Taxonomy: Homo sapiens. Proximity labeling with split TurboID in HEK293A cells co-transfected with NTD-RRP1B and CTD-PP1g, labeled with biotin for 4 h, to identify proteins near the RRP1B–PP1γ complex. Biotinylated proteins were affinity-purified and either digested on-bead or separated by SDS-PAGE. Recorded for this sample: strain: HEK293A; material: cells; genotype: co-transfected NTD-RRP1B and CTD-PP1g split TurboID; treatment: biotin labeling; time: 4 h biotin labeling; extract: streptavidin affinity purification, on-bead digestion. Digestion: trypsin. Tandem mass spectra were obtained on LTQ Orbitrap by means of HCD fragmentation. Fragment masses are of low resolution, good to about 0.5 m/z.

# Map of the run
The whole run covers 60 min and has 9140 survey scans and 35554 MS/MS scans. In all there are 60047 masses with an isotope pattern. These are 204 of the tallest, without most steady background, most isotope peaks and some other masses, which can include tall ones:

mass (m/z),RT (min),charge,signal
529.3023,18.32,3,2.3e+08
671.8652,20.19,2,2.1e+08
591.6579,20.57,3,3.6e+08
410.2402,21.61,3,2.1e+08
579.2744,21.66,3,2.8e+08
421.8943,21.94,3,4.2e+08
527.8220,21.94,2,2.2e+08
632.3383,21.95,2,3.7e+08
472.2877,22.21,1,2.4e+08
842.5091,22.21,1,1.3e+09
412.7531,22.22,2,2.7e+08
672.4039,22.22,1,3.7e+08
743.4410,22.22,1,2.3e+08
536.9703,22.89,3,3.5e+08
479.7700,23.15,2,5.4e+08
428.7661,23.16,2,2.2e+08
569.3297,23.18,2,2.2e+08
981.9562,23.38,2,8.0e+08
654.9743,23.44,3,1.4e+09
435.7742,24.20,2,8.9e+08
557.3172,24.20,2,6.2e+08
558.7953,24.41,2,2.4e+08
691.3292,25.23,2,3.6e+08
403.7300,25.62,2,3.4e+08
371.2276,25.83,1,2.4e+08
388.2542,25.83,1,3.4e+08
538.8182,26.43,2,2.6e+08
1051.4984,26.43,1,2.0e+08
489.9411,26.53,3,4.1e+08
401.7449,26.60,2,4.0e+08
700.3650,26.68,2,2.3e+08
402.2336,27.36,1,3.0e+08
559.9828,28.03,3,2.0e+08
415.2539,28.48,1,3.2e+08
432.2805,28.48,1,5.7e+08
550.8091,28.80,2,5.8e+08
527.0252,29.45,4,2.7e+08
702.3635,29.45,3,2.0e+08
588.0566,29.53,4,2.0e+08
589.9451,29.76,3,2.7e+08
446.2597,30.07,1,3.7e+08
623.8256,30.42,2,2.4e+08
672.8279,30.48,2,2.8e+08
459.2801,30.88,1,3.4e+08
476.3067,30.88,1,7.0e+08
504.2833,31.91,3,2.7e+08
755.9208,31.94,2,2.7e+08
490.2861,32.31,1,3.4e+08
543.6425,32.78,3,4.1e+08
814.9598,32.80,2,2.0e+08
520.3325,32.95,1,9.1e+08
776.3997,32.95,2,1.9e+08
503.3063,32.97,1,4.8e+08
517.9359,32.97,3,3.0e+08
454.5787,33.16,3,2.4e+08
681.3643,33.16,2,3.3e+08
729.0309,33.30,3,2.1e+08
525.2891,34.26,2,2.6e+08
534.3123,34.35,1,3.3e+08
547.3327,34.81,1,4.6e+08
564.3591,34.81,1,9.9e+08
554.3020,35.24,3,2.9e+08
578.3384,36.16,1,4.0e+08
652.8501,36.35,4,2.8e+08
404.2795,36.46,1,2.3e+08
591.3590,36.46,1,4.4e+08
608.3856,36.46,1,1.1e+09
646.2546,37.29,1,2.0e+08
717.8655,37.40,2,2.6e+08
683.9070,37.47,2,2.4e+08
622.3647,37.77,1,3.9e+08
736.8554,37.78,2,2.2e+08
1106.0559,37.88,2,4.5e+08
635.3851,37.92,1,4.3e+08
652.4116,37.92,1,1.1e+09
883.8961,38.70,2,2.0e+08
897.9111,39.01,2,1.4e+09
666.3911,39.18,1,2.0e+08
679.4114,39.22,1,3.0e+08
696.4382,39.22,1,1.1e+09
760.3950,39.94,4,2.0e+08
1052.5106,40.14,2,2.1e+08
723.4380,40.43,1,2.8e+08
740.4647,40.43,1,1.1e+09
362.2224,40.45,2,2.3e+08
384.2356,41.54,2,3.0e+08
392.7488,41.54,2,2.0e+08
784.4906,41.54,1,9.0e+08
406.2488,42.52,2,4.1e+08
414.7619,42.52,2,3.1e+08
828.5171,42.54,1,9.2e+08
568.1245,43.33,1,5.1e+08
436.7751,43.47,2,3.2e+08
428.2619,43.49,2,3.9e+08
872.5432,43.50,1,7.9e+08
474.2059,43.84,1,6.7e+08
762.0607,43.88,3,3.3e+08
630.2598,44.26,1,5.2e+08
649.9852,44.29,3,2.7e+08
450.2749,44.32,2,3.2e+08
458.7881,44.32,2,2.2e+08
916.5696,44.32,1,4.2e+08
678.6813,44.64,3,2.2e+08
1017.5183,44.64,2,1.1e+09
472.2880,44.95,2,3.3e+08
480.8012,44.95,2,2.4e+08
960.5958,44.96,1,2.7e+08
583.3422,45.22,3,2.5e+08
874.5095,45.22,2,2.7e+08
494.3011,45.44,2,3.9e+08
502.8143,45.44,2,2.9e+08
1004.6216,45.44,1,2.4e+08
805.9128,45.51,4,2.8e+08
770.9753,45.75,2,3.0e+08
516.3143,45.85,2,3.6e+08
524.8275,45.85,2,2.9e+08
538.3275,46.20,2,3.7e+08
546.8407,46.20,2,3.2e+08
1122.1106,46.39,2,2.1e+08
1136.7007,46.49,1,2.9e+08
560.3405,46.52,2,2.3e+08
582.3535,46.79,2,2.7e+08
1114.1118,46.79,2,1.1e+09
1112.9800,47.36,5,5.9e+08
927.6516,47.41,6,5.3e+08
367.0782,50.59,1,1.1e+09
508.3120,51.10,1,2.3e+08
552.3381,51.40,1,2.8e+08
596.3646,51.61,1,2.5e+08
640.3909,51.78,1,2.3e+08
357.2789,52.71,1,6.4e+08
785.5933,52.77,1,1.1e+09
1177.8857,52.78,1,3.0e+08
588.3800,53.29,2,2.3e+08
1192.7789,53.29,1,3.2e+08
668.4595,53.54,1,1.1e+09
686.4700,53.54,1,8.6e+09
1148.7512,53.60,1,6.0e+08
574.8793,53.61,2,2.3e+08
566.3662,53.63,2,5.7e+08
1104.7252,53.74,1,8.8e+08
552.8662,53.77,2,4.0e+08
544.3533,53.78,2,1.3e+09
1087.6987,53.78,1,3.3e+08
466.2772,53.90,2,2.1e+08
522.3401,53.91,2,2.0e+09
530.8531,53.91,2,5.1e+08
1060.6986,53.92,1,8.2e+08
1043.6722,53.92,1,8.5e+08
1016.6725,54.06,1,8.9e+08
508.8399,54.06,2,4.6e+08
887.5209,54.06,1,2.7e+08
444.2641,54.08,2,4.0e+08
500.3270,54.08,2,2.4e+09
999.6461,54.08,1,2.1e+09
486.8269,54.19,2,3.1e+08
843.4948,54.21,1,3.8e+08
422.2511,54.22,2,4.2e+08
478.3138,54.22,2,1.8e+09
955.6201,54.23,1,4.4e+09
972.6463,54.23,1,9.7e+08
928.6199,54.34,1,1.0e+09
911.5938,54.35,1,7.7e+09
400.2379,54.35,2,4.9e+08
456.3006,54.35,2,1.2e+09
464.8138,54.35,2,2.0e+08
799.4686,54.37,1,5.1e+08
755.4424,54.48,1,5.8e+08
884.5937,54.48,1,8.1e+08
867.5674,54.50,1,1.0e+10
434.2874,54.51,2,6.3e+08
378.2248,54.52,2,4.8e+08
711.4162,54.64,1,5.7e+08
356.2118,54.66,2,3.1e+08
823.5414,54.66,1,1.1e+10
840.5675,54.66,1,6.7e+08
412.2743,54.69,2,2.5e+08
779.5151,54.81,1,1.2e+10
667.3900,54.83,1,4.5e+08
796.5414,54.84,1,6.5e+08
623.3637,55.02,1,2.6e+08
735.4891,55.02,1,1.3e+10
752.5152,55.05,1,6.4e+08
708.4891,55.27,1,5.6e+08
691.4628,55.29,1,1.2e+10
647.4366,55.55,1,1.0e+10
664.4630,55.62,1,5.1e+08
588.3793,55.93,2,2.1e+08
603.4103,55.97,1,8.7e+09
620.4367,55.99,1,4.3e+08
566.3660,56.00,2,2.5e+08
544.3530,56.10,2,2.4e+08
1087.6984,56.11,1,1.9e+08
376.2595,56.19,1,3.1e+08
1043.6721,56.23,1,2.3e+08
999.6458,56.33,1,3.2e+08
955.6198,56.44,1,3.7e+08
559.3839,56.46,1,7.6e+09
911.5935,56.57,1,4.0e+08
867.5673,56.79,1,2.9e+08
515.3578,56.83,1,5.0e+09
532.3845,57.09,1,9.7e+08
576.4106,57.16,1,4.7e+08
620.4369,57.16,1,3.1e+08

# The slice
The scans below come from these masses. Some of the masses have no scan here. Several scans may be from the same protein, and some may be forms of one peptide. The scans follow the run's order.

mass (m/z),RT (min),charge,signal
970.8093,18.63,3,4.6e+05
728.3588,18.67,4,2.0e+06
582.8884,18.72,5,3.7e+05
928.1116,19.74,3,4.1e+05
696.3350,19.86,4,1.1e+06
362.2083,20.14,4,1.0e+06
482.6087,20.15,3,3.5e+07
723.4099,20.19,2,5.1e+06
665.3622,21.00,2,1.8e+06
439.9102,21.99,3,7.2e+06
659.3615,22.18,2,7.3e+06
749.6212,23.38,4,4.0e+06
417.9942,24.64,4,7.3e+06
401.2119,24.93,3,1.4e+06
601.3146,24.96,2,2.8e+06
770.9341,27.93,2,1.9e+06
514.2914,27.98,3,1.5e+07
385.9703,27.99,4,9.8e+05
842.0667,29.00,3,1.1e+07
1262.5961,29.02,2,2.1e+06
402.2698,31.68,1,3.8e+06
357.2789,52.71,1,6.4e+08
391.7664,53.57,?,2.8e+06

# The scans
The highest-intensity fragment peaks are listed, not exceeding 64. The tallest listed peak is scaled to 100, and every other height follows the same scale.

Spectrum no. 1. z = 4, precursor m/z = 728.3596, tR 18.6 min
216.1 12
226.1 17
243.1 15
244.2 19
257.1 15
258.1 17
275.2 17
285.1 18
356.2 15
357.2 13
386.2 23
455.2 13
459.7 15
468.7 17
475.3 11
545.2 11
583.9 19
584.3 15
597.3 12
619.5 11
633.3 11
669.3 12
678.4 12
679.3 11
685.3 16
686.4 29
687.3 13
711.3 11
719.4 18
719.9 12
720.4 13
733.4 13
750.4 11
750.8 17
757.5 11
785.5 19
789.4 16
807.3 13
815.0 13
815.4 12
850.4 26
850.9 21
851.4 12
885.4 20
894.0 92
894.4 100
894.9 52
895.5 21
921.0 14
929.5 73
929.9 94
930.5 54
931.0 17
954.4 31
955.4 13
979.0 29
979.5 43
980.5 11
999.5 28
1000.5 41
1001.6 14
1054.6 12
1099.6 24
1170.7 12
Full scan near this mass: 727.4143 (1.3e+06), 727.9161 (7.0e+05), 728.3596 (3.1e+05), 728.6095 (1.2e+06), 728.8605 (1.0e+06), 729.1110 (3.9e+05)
Assignments: 275.2 is y2, 475.3 is y4, 733.4 is y6, 686.4 is y12 2+, 750.8 is y13 2+, 815.0 is y14 2+, 894.4 is y16 2+, 929.9 is y17 2+, 979.5 is y18 2+, 243.1 is b2, 216.1 is b4 2+, 633.3 is b6, 807.3 is b8, 954.4 is b9, 257.1 is y2-H2O, 226.1 is b2-NH3, 789.4 is b8-H2O, 955.4 is b9 M+1
Peptide: NKTSTTSSM(ox)VASAEQPRGNVDEELSKK
Reliability: firm

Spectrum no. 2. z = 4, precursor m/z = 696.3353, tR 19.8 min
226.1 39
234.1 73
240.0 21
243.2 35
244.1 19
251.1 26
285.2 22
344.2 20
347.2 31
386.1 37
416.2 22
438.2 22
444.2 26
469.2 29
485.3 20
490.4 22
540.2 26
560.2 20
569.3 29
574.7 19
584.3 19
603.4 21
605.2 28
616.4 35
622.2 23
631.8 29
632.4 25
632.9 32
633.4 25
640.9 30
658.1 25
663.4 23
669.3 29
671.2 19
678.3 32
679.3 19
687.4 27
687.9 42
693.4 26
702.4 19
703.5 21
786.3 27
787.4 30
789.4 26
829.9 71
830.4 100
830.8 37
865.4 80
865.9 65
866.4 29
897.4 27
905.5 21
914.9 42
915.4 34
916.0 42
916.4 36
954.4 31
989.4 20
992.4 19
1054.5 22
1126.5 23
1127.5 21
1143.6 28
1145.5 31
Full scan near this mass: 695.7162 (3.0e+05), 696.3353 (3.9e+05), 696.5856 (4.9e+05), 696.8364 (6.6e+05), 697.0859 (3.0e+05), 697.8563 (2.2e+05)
Compared with scan 1, the neutral mass is about 128.10 Da lighter. The peaks in common include that scan's b2 and b9. Shifted by that mass, divided by the ion's charge: that scan's y4 to 347.2 (y3 here), y6 to 605.2 (y5 here), y16 2+ to 830.4 (y15 2+ here), y18 2+ to 914.9 (y17 2+ here).
Assignments: 234.1 is y2, 347.2 is y3, 605.2 is y5, 786.3 is y14 2+, 830.4 is y15 2+, 865.4 is y16 2+, 914.9 is y17 2+, 1126.5 is y21 2+, 243.2 is b2, 344.2 is b3, 954.4 is b9, 897.4 is b17 2+, 789.4 is b8-H2O, 632.9 is b13-H2O 2+, 702.4 is b7-H2O or y6-H2O, 916.4 is y8-NH3 or b18-H2O 2+
Peptide: NKTSTTSSM(ox)VASAEQPRGNVDEELSK
Reliability: firm

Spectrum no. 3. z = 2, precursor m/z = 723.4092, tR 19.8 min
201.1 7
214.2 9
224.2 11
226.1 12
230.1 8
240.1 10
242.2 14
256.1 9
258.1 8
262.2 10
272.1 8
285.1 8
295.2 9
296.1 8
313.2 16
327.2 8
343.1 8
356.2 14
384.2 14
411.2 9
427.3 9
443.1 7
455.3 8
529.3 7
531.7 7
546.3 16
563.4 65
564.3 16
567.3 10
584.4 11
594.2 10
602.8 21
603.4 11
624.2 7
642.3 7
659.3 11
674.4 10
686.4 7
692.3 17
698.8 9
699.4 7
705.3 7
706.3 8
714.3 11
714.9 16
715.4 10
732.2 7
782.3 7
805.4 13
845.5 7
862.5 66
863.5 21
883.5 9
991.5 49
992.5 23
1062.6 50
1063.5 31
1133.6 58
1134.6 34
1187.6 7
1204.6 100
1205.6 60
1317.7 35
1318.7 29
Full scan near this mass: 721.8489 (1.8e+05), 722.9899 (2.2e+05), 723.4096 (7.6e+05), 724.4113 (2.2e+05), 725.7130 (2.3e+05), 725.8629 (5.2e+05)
Assignments: 563.4 is y4, 692.3 is y5, 805.4 is y6, 862.5 is y7, 991.5 is y8, 1062.6 is y9, 531.7 is y9 2+, 1133.6 is y10, 1204.6 is y11, 602.8 is y11 2+, 1317.7 is y12, 659.3 is y12 2+, 242.2 is b2, 313.2 is b3, 384.2 is b4, 455.3 is b5, 584.4 is b6, 883.5 is b9, 546.3 is y4-NH3, 674.4 is y5-H2O, 845.5 is y7-NH3, 1187.6 is y11-NH3, 224.2 is b2-H2O, 295.2 is b3-H2O, 624.2 is b7-NH3, 214.2 is a2, 285.1 is a3, 356.2 is a4, 427.3 is a5, 567.3 is b6-NH3 or y10 2+, 714.3 is p-H2O 2+, 564.3 is y4 M+1, 863.5 is y7 M+1, 992.5 is y8 M+1, 1063.5 is y9 M+1, 1134.6 is y10 M+1, 1205.6 is y11 M+1, 1318.7 is y12 M+1
Peptide: KLAAAEGLEPKYR
Reliability: firm

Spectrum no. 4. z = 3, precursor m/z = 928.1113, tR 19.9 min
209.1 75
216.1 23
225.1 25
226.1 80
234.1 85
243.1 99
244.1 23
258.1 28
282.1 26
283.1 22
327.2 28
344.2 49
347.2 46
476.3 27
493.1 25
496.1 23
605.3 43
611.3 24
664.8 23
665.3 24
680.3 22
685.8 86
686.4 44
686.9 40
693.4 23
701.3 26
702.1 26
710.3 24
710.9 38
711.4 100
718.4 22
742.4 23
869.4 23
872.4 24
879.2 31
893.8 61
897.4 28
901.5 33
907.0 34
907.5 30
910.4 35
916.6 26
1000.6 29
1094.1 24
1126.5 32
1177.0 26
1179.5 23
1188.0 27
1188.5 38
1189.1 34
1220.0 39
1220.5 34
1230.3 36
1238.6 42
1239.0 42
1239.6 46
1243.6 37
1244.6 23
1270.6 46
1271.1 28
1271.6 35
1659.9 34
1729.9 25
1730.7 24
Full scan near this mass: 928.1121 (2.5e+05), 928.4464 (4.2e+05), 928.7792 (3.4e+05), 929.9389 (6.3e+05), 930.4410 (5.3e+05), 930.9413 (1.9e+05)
Same neutral mass as scan 2, at another charge and at about the same time. Shared peaks include that scan's b2, b3, y2, y3 and y5.
Assignments: 234.1 is y2, 347.2 is y3, 476.3 is y4, 605.3 is y5, 1243.6 is y11, 686.4 is y12 2+, 1729.9 is y16, 1177.0 is y22 2+, 1220.0 is y23 2+, 1270.6 is y24 2+, 243.1 is b2, 344.2 is b3, 225.1 is b2-H2O, 226.1 is b2-NH3, 327.2 is b3-NH3, 916.6 is b18-H2O 2+, 216.1 is y2-H2O or b4 2+, 1244.6 is y11 M+1, 1730.7 is y16 M+1
Peptide: NKTSTTSSM(ox)VASAEQPRGNVDEELSK
Reliability: good

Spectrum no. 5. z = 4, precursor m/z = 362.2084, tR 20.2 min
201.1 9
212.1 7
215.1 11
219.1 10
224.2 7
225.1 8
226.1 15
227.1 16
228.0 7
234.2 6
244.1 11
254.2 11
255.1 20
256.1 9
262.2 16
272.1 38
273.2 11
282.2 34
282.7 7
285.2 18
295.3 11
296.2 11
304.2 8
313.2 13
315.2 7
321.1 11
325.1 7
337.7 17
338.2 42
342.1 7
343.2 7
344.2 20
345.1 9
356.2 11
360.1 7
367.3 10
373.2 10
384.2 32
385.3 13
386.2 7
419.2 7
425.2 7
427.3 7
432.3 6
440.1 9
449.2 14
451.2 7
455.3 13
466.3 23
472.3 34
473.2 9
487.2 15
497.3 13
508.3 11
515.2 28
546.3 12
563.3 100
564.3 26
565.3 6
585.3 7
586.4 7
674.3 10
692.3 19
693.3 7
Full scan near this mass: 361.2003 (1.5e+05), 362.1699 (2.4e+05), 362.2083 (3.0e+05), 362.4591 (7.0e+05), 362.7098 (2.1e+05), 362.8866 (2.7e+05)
The same neutral mass as scan 3, in a different charge state and at about the same time. Recurring here: that scan's b3, b4, b5, y4 and y5.
Assignments: 338.2 is y2, 466.3 is y3, 563.3 is y4, 282.2 is y4 2+, 692.3 is y5, 313.2 is b3, 384.2 is b4, 455.3 is b5, 449.2 is y3-NH3, 674.3 is y5-H2O, 224.2 is b2-H2O, 225.1 is b2-NH3, 296.2 is b3-NH3, 367.3 is b4-NH3, 285.2 is a3, 356.2 is a4, 427.3 is a5, 321.1 is b7 2+ or y2-NH3, 564.3 is y4 M+1, 693.3 is y5 M+1
Peptide: KLAAAEGLEPKYR
Reliability: firm

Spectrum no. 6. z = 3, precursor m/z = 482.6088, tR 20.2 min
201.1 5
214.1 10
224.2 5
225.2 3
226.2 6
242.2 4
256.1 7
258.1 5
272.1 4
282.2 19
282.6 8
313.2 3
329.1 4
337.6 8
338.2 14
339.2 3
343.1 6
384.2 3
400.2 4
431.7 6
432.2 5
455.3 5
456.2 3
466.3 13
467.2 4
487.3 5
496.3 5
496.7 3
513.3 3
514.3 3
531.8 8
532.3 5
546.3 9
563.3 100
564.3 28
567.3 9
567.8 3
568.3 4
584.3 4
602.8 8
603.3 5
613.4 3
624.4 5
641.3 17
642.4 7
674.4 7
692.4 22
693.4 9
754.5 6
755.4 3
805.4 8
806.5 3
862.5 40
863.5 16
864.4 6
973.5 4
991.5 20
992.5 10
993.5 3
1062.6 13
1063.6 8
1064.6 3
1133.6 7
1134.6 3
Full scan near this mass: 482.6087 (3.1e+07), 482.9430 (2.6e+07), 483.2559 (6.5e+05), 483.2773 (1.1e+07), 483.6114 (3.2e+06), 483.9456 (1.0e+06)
Same neutral mass as scan 5, in a different charge state and at about the same time. Recurring here: that scan's b3, b4, b5, y2, y3, y4 and y5.
Assignments: 338.2 is y2, 466.3 is y3, 563.3 is y4, 692.4 is y5, 805.4 is y6, 862.5 is y7, 431.7 is y7 2+, 991.5 is y8, 496.3 is y8 2+, 1062.6 is y9, 531.8 is y9 2+, 1133.6 is y10, 567.3 is y10 2+, 602.8 is y11 2+, 242.2 is b2, 313.2 is b3, 384.2 is b4, 455.3 is b5, 584.3 is b6, 641.3 is b7, 754.5 is b8, 674.4 is y5-H2O, 973.5 is y8-H2O, 224.2 is b2-H2O, 624.4 is b7-NH3, 214.1 is a2, 282.2 is y4 2+ or y7-H2O 3+, 467.2 is y3 M+1, 564.3 is y4 M+1, 642.4 is b7 M+1, 693.4 is y5 M+1, 755.4 is b8 M+1, 806.5 is y6 M+1, 863.5 is y7 M+1, 992.5 is y8 M+1, 1063.6 is y9 M+1, 1134.6 is y10 M+1
Peptide: KLAAAEGLEPKYR
Reliability: firm

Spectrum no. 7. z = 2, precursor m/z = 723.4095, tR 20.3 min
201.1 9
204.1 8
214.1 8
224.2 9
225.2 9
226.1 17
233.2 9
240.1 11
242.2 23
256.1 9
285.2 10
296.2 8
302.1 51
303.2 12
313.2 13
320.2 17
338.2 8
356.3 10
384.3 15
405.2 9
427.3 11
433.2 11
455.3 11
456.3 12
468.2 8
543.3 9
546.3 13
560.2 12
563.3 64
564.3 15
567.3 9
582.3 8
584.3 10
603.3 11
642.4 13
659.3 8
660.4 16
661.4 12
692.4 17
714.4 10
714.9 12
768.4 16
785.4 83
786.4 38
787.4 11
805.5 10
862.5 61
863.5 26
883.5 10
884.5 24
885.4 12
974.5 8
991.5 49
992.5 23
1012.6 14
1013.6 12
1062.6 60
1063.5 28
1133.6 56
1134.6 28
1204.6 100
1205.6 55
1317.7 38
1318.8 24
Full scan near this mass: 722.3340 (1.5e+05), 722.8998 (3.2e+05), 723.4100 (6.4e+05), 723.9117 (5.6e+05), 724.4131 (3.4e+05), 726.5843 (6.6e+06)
The same neutral mass as scan 5, in a different charge state and at about the same time. Recurring here: scan 5's b3, b4, b5, y2, y4 and y5.
Assignments: 338.2 is y2, 563.3 is y4, 692.4 is y5, 805.5 is y6, 862.5 is y7, 991.5 is y8, 1062.6 is y9, 1133.6 is y10, 1204.6 is y11, 1317.7 is y12, 659.3 is y12 2+, 242.2 is b2, 313.2 is b3, 384.3 is b4, 455.3 is b5, 584.3 is b6, 883.5 is b9, 320.2 is y2-H2O, 546.3 is y4-NH3, 974.5 is y8-NH3, 224.2 is b2-H2O, 225.2 is b2-NH3, 296.2 is b3-NH3, 214.1 is a2, 285.2 is a3, 356.3 is a4, 427.3 is a5, 567.3 is b6-NH3 or y10 2+, 714.4 is p-H2O 2+, 564.3 is y4 M+1, 863.5 is y7 M+1, 992.5 is y8 M+1, 1063.5 is y9 M+1, 1134.6 is y10 M+1, 1205.6 is y11 M+1, 1318.8 is y12 M+1
Peptide: KLAAAEGLEPKYR
Reliability: firm

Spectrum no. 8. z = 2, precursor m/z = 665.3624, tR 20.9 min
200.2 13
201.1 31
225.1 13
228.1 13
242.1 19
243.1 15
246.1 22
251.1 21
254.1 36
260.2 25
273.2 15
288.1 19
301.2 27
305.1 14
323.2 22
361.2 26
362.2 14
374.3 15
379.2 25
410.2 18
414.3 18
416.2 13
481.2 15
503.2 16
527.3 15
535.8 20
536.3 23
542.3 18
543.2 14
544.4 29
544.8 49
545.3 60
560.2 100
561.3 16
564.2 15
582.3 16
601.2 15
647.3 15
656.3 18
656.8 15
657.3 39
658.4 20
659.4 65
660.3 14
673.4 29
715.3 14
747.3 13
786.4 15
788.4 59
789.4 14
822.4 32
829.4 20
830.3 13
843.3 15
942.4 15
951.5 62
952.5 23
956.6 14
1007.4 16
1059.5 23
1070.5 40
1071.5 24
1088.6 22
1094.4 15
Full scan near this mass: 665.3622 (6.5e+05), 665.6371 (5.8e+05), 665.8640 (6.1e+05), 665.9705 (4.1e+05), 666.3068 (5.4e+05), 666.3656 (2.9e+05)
Assignments: 260.2 is y2, 374.3 is y3, 544.4 is y5, 673.4 is y6, 788.4 is y7, 951.5 is y8, 1088.6 is y9, 545.3 is y9 2+, 242.1 is b2, 379.2 is b3, 542.3 is b4, 657.3 is b5, 786.4 is b6, 843.3 is b7, 956.6 is b8, 1070.5 is b9, 225.1 is b2-NH3, 361.2 is b3-H2O, 658.4 is b5 M+1, 789.4 is y7 M+1, 952.5 is y8 M+1
Peptide: KLHYN(deam)EGLNIK
Reliability: firm

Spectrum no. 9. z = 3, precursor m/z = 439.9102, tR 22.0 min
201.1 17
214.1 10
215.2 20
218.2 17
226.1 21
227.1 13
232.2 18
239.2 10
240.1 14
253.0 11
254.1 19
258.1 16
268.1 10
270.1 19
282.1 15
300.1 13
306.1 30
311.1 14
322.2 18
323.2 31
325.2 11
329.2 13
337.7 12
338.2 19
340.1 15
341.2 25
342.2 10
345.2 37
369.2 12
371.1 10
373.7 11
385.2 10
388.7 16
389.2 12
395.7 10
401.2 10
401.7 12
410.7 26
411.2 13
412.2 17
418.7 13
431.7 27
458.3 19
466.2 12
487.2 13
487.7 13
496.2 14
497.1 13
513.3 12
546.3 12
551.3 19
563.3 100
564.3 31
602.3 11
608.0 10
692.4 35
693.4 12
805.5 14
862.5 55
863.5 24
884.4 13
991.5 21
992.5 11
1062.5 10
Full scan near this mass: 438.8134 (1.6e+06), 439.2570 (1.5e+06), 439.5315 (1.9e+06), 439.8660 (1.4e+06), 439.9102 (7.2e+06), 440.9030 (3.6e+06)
Against scan 3, this peptide measures about 128.10 Da lighter. Shared peaks include scan 3's y4, y5, y6, y7, y8 and y9.
Assignments: 338.2 is y2, 466.2 is y3, 563.3 is y4, 692.4 is y5, 805.5 is y6, 862.5 is y7, 431.7 is y7 2+, 991.5 is y8, 496.2 is y8 2+, 1062.5 is y9, 513.3 is b6, 546.3 is y4-NH3, 564.3 is y4 M+1, 693.4 is y5 M+1, 863.5 is y7 M+1, 992.5 is y8 M+1
Peptide: LAAAEGLEPKYR
Reliability: firm

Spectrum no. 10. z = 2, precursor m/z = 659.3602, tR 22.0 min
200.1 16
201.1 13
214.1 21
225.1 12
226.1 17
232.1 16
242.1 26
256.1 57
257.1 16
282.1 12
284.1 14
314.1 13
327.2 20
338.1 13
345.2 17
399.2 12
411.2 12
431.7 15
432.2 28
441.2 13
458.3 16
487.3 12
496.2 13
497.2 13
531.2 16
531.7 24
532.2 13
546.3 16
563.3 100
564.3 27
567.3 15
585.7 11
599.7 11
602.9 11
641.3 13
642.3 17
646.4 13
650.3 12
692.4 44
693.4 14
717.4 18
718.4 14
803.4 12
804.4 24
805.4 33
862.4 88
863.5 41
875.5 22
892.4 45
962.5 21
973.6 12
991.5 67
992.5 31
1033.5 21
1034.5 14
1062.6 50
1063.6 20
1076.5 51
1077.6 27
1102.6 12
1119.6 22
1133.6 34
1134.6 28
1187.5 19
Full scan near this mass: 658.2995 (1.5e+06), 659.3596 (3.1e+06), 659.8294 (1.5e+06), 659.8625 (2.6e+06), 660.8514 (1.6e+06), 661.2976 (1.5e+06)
The same neutral mass as scan 9, in a different charge state and at about the same time. Recurring here: scan 9's y2, y4, y5, y6, y7, y7 2+, y8 and y9.
Assignments: 338.1 is y2, 563.3 is y4, 692.4 is y5, 805.4 is y6, 862.4 is y7, 431.7 is y7 2+, 991.5 is y8, 1062.6 is y9, 531.7 is y9 2+, 1133.6 is y10, 567.3 is y10 2+, 602.9 is y11 2+, 256.1 is b3, 327.2 is b4, 546.3 is y4-NH3, 962.5 is b10-H2O, 496.2 is y8 2+ or b6-NH3, 650.3 is p-H2O 2+, 564.3 is y4 M+1, 693.4 is y5 M+1, 863.5 is y7 M+1, 992.5 is y8 M+1, 1063.6 is y9 M+1, 1134.6 is y10 M+1
Peptide: LAAAEGLEPKYR
Reliability: firm

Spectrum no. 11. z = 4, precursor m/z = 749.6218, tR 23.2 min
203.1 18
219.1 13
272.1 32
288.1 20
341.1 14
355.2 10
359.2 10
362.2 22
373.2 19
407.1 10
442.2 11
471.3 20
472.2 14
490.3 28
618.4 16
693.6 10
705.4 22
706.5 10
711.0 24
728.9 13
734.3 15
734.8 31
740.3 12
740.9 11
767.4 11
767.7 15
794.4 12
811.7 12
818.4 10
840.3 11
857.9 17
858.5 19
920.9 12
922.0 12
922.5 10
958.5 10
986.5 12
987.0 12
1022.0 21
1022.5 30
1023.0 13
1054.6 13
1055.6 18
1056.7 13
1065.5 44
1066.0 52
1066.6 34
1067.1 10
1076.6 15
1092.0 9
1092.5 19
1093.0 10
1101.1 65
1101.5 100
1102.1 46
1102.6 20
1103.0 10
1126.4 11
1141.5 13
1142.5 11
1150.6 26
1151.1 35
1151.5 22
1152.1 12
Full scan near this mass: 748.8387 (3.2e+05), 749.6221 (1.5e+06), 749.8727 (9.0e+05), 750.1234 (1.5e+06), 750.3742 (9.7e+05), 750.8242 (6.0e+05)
Assignments: 362.2 is y3, 490.3 is y4, 618.4 is y5, 705.4 is y6, 818.4 is y7, 1076.6 is y9, 857.9 is y15 2+, 922.5 is y16 2+, 987.0 is y17 2+, 1022.5 is y18 2+, 1066.0 is y19 2+, 711.0 is y19 3+, 1101.5 is y20 2+, 734.8 is y20 3+, 1151.1 is y21 2+, 840.3 is y23 3+, 272.1 is b3-H2O, 373.2 is b4-H2O, 767.7 is y21 3+ or b15 2+, 706.5 is y6 M+1
Peptide: TSTTSSMVASAEQPRGNVDEELSKKSQK
Reliability: firm

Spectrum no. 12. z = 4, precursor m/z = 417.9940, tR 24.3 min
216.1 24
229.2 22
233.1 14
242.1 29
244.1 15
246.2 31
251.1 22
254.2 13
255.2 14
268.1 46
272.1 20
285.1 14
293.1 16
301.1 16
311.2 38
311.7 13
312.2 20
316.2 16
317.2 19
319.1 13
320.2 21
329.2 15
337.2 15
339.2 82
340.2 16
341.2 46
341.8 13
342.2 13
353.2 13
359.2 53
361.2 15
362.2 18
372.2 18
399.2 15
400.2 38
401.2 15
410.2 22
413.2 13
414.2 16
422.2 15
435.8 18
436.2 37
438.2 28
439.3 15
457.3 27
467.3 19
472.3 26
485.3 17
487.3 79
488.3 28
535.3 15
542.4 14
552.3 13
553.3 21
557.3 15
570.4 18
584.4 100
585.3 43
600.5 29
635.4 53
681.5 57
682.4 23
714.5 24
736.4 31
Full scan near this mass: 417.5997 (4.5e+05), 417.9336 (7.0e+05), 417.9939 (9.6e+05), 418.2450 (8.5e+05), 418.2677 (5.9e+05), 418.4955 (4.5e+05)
Assignments: 246.2 is y2, 359.2 is y3, 487.3 is y4, 600.5 is y5, 714.5 is y6, 242.1 is b2, 535.3 is b9 2+, 229.2 is y2-NH3, 341.2 is y3-H2O, 361.2 is b3-H2O, 362.2 is b3-NH3, 488.3 is y4 M+1
Peptide: KLHYNEGLNIKLAR
Reliability: firm

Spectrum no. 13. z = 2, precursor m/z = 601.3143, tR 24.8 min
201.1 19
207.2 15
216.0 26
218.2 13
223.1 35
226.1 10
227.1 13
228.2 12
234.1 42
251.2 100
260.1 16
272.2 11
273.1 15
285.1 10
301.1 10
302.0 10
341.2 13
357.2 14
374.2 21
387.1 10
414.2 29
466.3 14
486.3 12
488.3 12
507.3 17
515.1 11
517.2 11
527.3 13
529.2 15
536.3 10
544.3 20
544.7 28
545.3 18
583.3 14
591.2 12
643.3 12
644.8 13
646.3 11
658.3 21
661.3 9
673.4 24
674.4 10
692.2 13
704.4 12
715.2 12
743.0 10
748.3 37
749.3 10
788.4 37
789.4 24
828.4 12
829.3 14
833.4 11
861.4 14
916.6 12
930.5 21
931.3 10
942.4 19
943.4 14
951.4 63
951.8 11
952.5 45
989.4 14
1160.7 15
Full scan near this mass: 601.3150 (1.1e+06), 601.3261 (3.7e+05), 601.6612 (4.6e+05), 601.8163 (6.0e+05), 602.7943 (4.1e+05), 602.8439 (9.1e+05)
Against scan 8, this peptide measures about 128.10 Da lighter. The peaks in common include that scan's y2, y3, y5, y6, y7 and y8. Moved by the same mass: that scan's b3 to 251.2 (b2 here), b4 to 414.2 (b3 here), b5 to 529.2 (b4 here), b6 to 658.3 (b5 here), b8 to 828.4 (b7 here).
Assignments: 260.1 is y2, 374.2 is y3, 544.3 is y5, 673.4 is y6, 788.4 is y7, 951.4 is y8, 544.7 is y9 2+, 251.2 is b2, 414.2 is b3, 529.2 is b4, 658.3 is b5, 828.4 is b7, 942.4 is b8, 357.2 is y3-NH3, 527.3 is y5-NH3, 223.1 is a2, 674.4 is y6 M+1, 789.4 is y7 M+1, 943.4 is b8 M+1
Peptide: LHYN(deam)EGLNIK
Reliability: firm

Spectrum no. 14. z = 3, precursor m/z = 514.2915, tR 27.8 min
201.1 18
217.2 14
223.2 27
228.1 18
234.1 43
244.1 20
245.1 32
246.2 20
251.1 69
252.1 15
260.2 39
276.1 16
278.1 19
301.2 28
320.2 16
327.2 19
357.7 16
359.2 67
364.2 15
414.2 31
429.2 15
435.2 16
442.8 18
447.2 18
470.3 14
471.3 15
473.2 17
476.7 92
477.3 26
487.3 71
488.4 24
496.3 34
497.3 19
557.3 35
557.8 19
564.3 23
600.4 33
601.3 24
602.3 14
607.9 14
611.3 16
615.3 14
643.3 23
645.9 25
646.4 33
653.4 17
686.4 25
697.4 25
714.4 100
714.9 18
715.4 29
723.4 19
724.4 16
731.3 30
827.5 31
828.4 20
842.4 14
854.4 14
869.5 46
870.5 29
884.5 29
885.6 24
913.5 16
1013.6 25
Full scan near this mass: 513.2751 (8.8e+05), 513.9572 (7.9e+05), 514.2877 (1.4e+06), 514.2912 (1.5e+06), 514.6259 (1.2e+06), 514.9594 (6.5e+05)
Against scan 12, the neutral mass is about 128.09 Da lighter. Recurring here: that scan's y2, y3, y4 and y5. Shifted by that mass, divided by the ion's charge: that scan's b9 2+ to 471.3 (b8 2+ here).
Assignments: 246.2 is y2, 359.2 is y3, 487.3 is y4, 244.1 is y4 2+, 600.4 is y5, 827.5 is y7, 884.5 is y8, 442.8 is y8 2+, 1013.6 is y9, 564.3 is y10 2+, 645.9 is y11 2+, 714.9 is y12 2+, 476.7 is y12 3+, 251.1 is b2, 471.3 is b8 2+, 228.1 is y2-H2O, 470.3 is y4-NH3, 223.2 is a2, 357.7 is y6 2+ or b6 2+, 488.4 is y4 M+1, 828.4 is y7 M+1
Peptide: LHYNEGLNIKLAR
Reliability: firm

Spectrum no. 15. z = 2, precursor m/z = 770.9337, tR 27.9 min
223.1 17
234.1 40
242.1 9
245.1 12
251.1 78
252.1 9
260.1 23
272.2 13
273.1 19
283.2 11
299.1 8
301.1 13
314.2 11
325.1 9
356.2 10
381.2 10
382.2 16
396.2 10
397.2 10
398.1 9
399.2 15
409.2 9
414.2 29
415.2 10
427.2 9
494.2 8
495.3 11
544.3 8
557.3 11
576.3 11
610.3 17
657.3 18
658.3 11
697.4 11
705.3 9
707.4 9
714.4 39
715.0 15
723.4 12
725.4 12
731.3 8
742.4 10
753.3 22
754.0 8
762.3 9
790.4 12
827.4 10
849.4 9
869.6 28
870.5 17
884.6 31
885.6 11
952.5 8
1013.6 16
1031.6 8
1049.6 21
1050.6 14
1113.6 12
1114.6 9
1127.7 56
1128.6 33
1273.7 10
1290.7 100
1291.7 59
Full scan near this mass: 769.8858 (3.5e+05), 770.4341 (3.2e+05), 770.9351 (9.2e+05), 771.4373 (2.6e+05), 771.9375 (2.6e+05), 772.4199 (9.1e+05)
The same neutral mass as scan 14, in a different charge state and at about the same time. The peaks in common include scan 14's b2, y8 and y9.
Assignments: 884.6 is y8, 1013.6 is y9, 1127.7 is y10, 1290.7 is y11, 251.1 is b2, 414.2 is b3, 657.3 is b5, 827.4 is b7, 1273.7 is y11-NH3, 396.2 is b3-H2O, 223.1 is a2, 714.4 is y6 or b6, 415.2 is b3 M+1, 885.6 is y8 M+1, 1128.6 is y10 M+1, 1291.7 is y11 M+1
Peptide: LHYNEGLNIKLAR
Reliability: firm

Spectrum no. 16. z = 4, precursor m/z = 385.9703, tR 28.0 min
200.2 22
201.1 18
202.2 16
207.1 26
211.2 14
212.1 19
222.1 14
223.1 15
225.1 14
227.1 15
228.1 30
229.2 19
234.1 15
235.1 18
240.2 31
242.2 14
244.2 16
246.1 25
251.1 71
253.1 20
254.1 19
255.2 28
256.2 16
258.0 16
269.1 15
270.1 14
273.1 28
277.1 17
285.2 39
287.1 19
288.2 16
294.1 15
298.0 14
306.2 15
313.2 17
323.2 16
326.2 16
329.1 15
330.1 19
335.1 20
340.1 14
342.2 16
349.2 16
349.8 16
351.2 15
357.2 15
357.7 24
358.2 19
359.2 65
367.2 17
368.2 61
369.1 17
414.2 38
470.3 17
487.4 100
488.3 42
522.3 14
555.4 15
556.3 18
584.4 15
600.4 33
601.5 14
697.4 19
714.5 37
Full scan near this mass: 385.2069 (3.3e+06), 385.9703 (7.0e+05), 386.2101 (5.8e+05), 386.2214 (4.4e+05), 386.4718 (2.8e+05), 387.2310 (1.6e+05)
The same neutral mass as scan 14, at another charge and at about the same time. Recurring here: that scan's b2, y2, y3, y4 and y5.
Assignments: 246.1 is y2, 359.2 is y3, 487.4 is y4, 600.4 is y5, 251.1 is b2, 329.1 is b5 2+, 228.1 is y2-H2O, 342.2 is y3-NH3, 470.3 is y4-NH3, 223.1 is a2, 357.7 is b6 2+ or y6 2+, 414.2 is b3 or b7 2+, 714.5 is y6 or y12 2+, 488.3 is y4 M+1, 601.5 is y5 M+1
Peptide: LHYNEGLNIKLAR
Reliability: firm

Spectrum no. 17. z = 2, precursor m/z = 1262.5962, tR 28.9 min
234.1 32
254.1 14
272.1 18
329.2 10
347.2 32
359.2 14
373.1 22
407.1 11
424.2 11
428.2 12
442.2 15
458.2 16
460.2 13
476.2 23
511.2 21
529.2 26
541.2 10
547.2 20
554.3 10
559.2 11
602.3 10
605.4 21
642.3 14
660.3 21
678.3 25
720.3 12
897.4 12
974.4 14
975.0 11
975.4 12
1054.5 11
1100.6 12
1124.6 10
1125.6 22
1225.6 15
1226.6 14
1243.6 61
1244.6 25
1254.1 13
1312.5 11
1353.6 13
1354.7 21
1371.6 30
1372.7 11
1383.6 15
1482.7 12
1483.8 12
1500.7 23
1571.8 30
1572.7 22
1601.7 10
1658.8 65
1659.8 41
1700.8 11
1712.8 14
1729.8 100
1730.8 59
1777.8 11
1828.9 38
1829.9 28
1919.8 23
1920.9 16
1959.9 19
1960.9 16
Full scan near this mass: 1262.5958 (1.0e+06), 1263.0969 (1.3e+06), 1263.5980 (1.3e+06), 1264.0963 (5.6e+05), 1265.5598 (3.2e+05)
Compared with scan 11, this peptide measures about 471.28 Da lighter. Shifted by that mass: that scan's y6 to 234.1 (y2 here), y7 to 347.2 (y3 here), y9 to 605.4 (y5 here).
Assignments: 234.1 is y2, 347.2 is y3, 476.2 is y4, 605.4 is y5, 720.3 is y6, 1243.6 is y11, 1371.6 is y12, 1500.7 is y13, 1571.8 is y14, 1658.8 is y15, 1729.8 is y16, 1828.9 is y17, 1959.9 is y18, 1919.8 is b19, 329.2 is y3-H2O, 458.2 is y4-H2O, 1225.6 is y11-H2O, 1353.6 is y12-H2O, 1354.7 is y12-NH3, 1482.7 is y13-H2O, 1483.8 is y13-NH3, 1712.8 is y16-NH3, 272.1 is b3-H2O, 373.1 is b4-H2O, 460.2 is b5-H2O, 547.2 is b6-H2O, 678.3 is b7-H2O, 1244.6 is y11 M+1, 1372.7 is y12 M+1, 1572.7 is y14 M+1, 1659.8 is y15 M+1, 1730.8 is y16 M+1, 1829.9 is y17 M+1, 1920.9 is b19 M+1, 1960.9 is y18 M+1
Peptide: TSTTSSMVASAEQPRGNVDEELSK
Reliability: firm

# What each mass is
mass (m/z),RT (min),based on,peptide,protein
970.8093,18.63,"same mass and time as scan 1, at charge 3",NKTSTTSSM(ox)VASAEQPRGNVDEELSKK,PPP1R2
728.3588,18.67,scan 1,NKTSTTSSM(ox)VASAEQPRGNVDEELSKK,PPP1R2
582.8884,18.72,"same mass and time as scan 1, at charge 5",NKTSTTSSM(ox)VASAEQPRGNVDEELSKK,PPP1R2
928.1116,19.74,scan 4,NKTSTTSSM(ox)VASAEQPRGNVDEELSK,PPP1R2
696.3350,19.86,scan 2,NKTSTTSSM(ox)VASAEQPRGNVDEELSK,PPP1R2
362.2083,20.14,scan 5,KLAAAEGLEPKYR,PPP1R2 (or a close relative)
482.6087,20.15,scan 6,KLAAAEGLEPKYR,PPP1R2 (or a close relative)
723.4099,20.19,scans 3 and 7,KLAAAEGLEPKYR,PPP1R2 (or a close relative)
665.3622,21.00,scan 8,KLHYN(deam)EGLNIK,PPP1R2 (or a close relative)
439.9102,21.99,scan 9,LAAAEGLEPKYR,PPP1R2 (or a close relative)
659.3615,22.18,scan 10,LAAAEGLEPKYR,PPP1R2 (or a close relative)
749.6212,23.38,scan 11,TSTTSSMVASAEQPRGNVDEELSKKSQK,PPP1R2
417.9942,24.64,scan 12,KLHYNEGLNIKLAR,PPP1R2 (or a close relative)
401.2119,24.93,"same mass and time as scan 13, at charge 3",LHYN(deam)EGLNIK,PPP1R2 (or a close relative)
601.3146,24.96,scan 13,LHYN(deam)EGLNIK,PPP1R2 (or a close relative)
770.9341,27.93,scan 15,LHYNEGLNIKLAR,PPP1R2 (or a close relative)
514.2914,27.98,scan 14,LHYNEGLNIKLAR,PPP1R2 (or a close relative)
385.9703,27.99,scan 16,LHYNEGLNIKLAR,PPP1R2 (or a close relative)
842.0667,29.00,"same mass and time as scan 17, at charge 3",TSTTSSMVASAEQPRGNVDEELSK,PPP1R2
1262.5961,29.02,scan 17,TSTTSSMVASAEQPRGNVDEELSK,PPP1R2
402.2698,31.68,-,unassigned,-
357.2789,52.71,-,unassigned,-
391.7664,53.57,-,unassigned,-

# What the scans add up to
- Scans 1, 2, 3, 4, 5, 6, 7, 8, 9, 10, 11, 12, 13, 14, 15, 16 and 17: 10 peptides of Protein phosphatase inhibitor 2 (PPP1R2, P41236). These scans cover residues 17-46, 103-115 and 145-158 of its 205 residues. 6 of the peptides could also come from a close relative.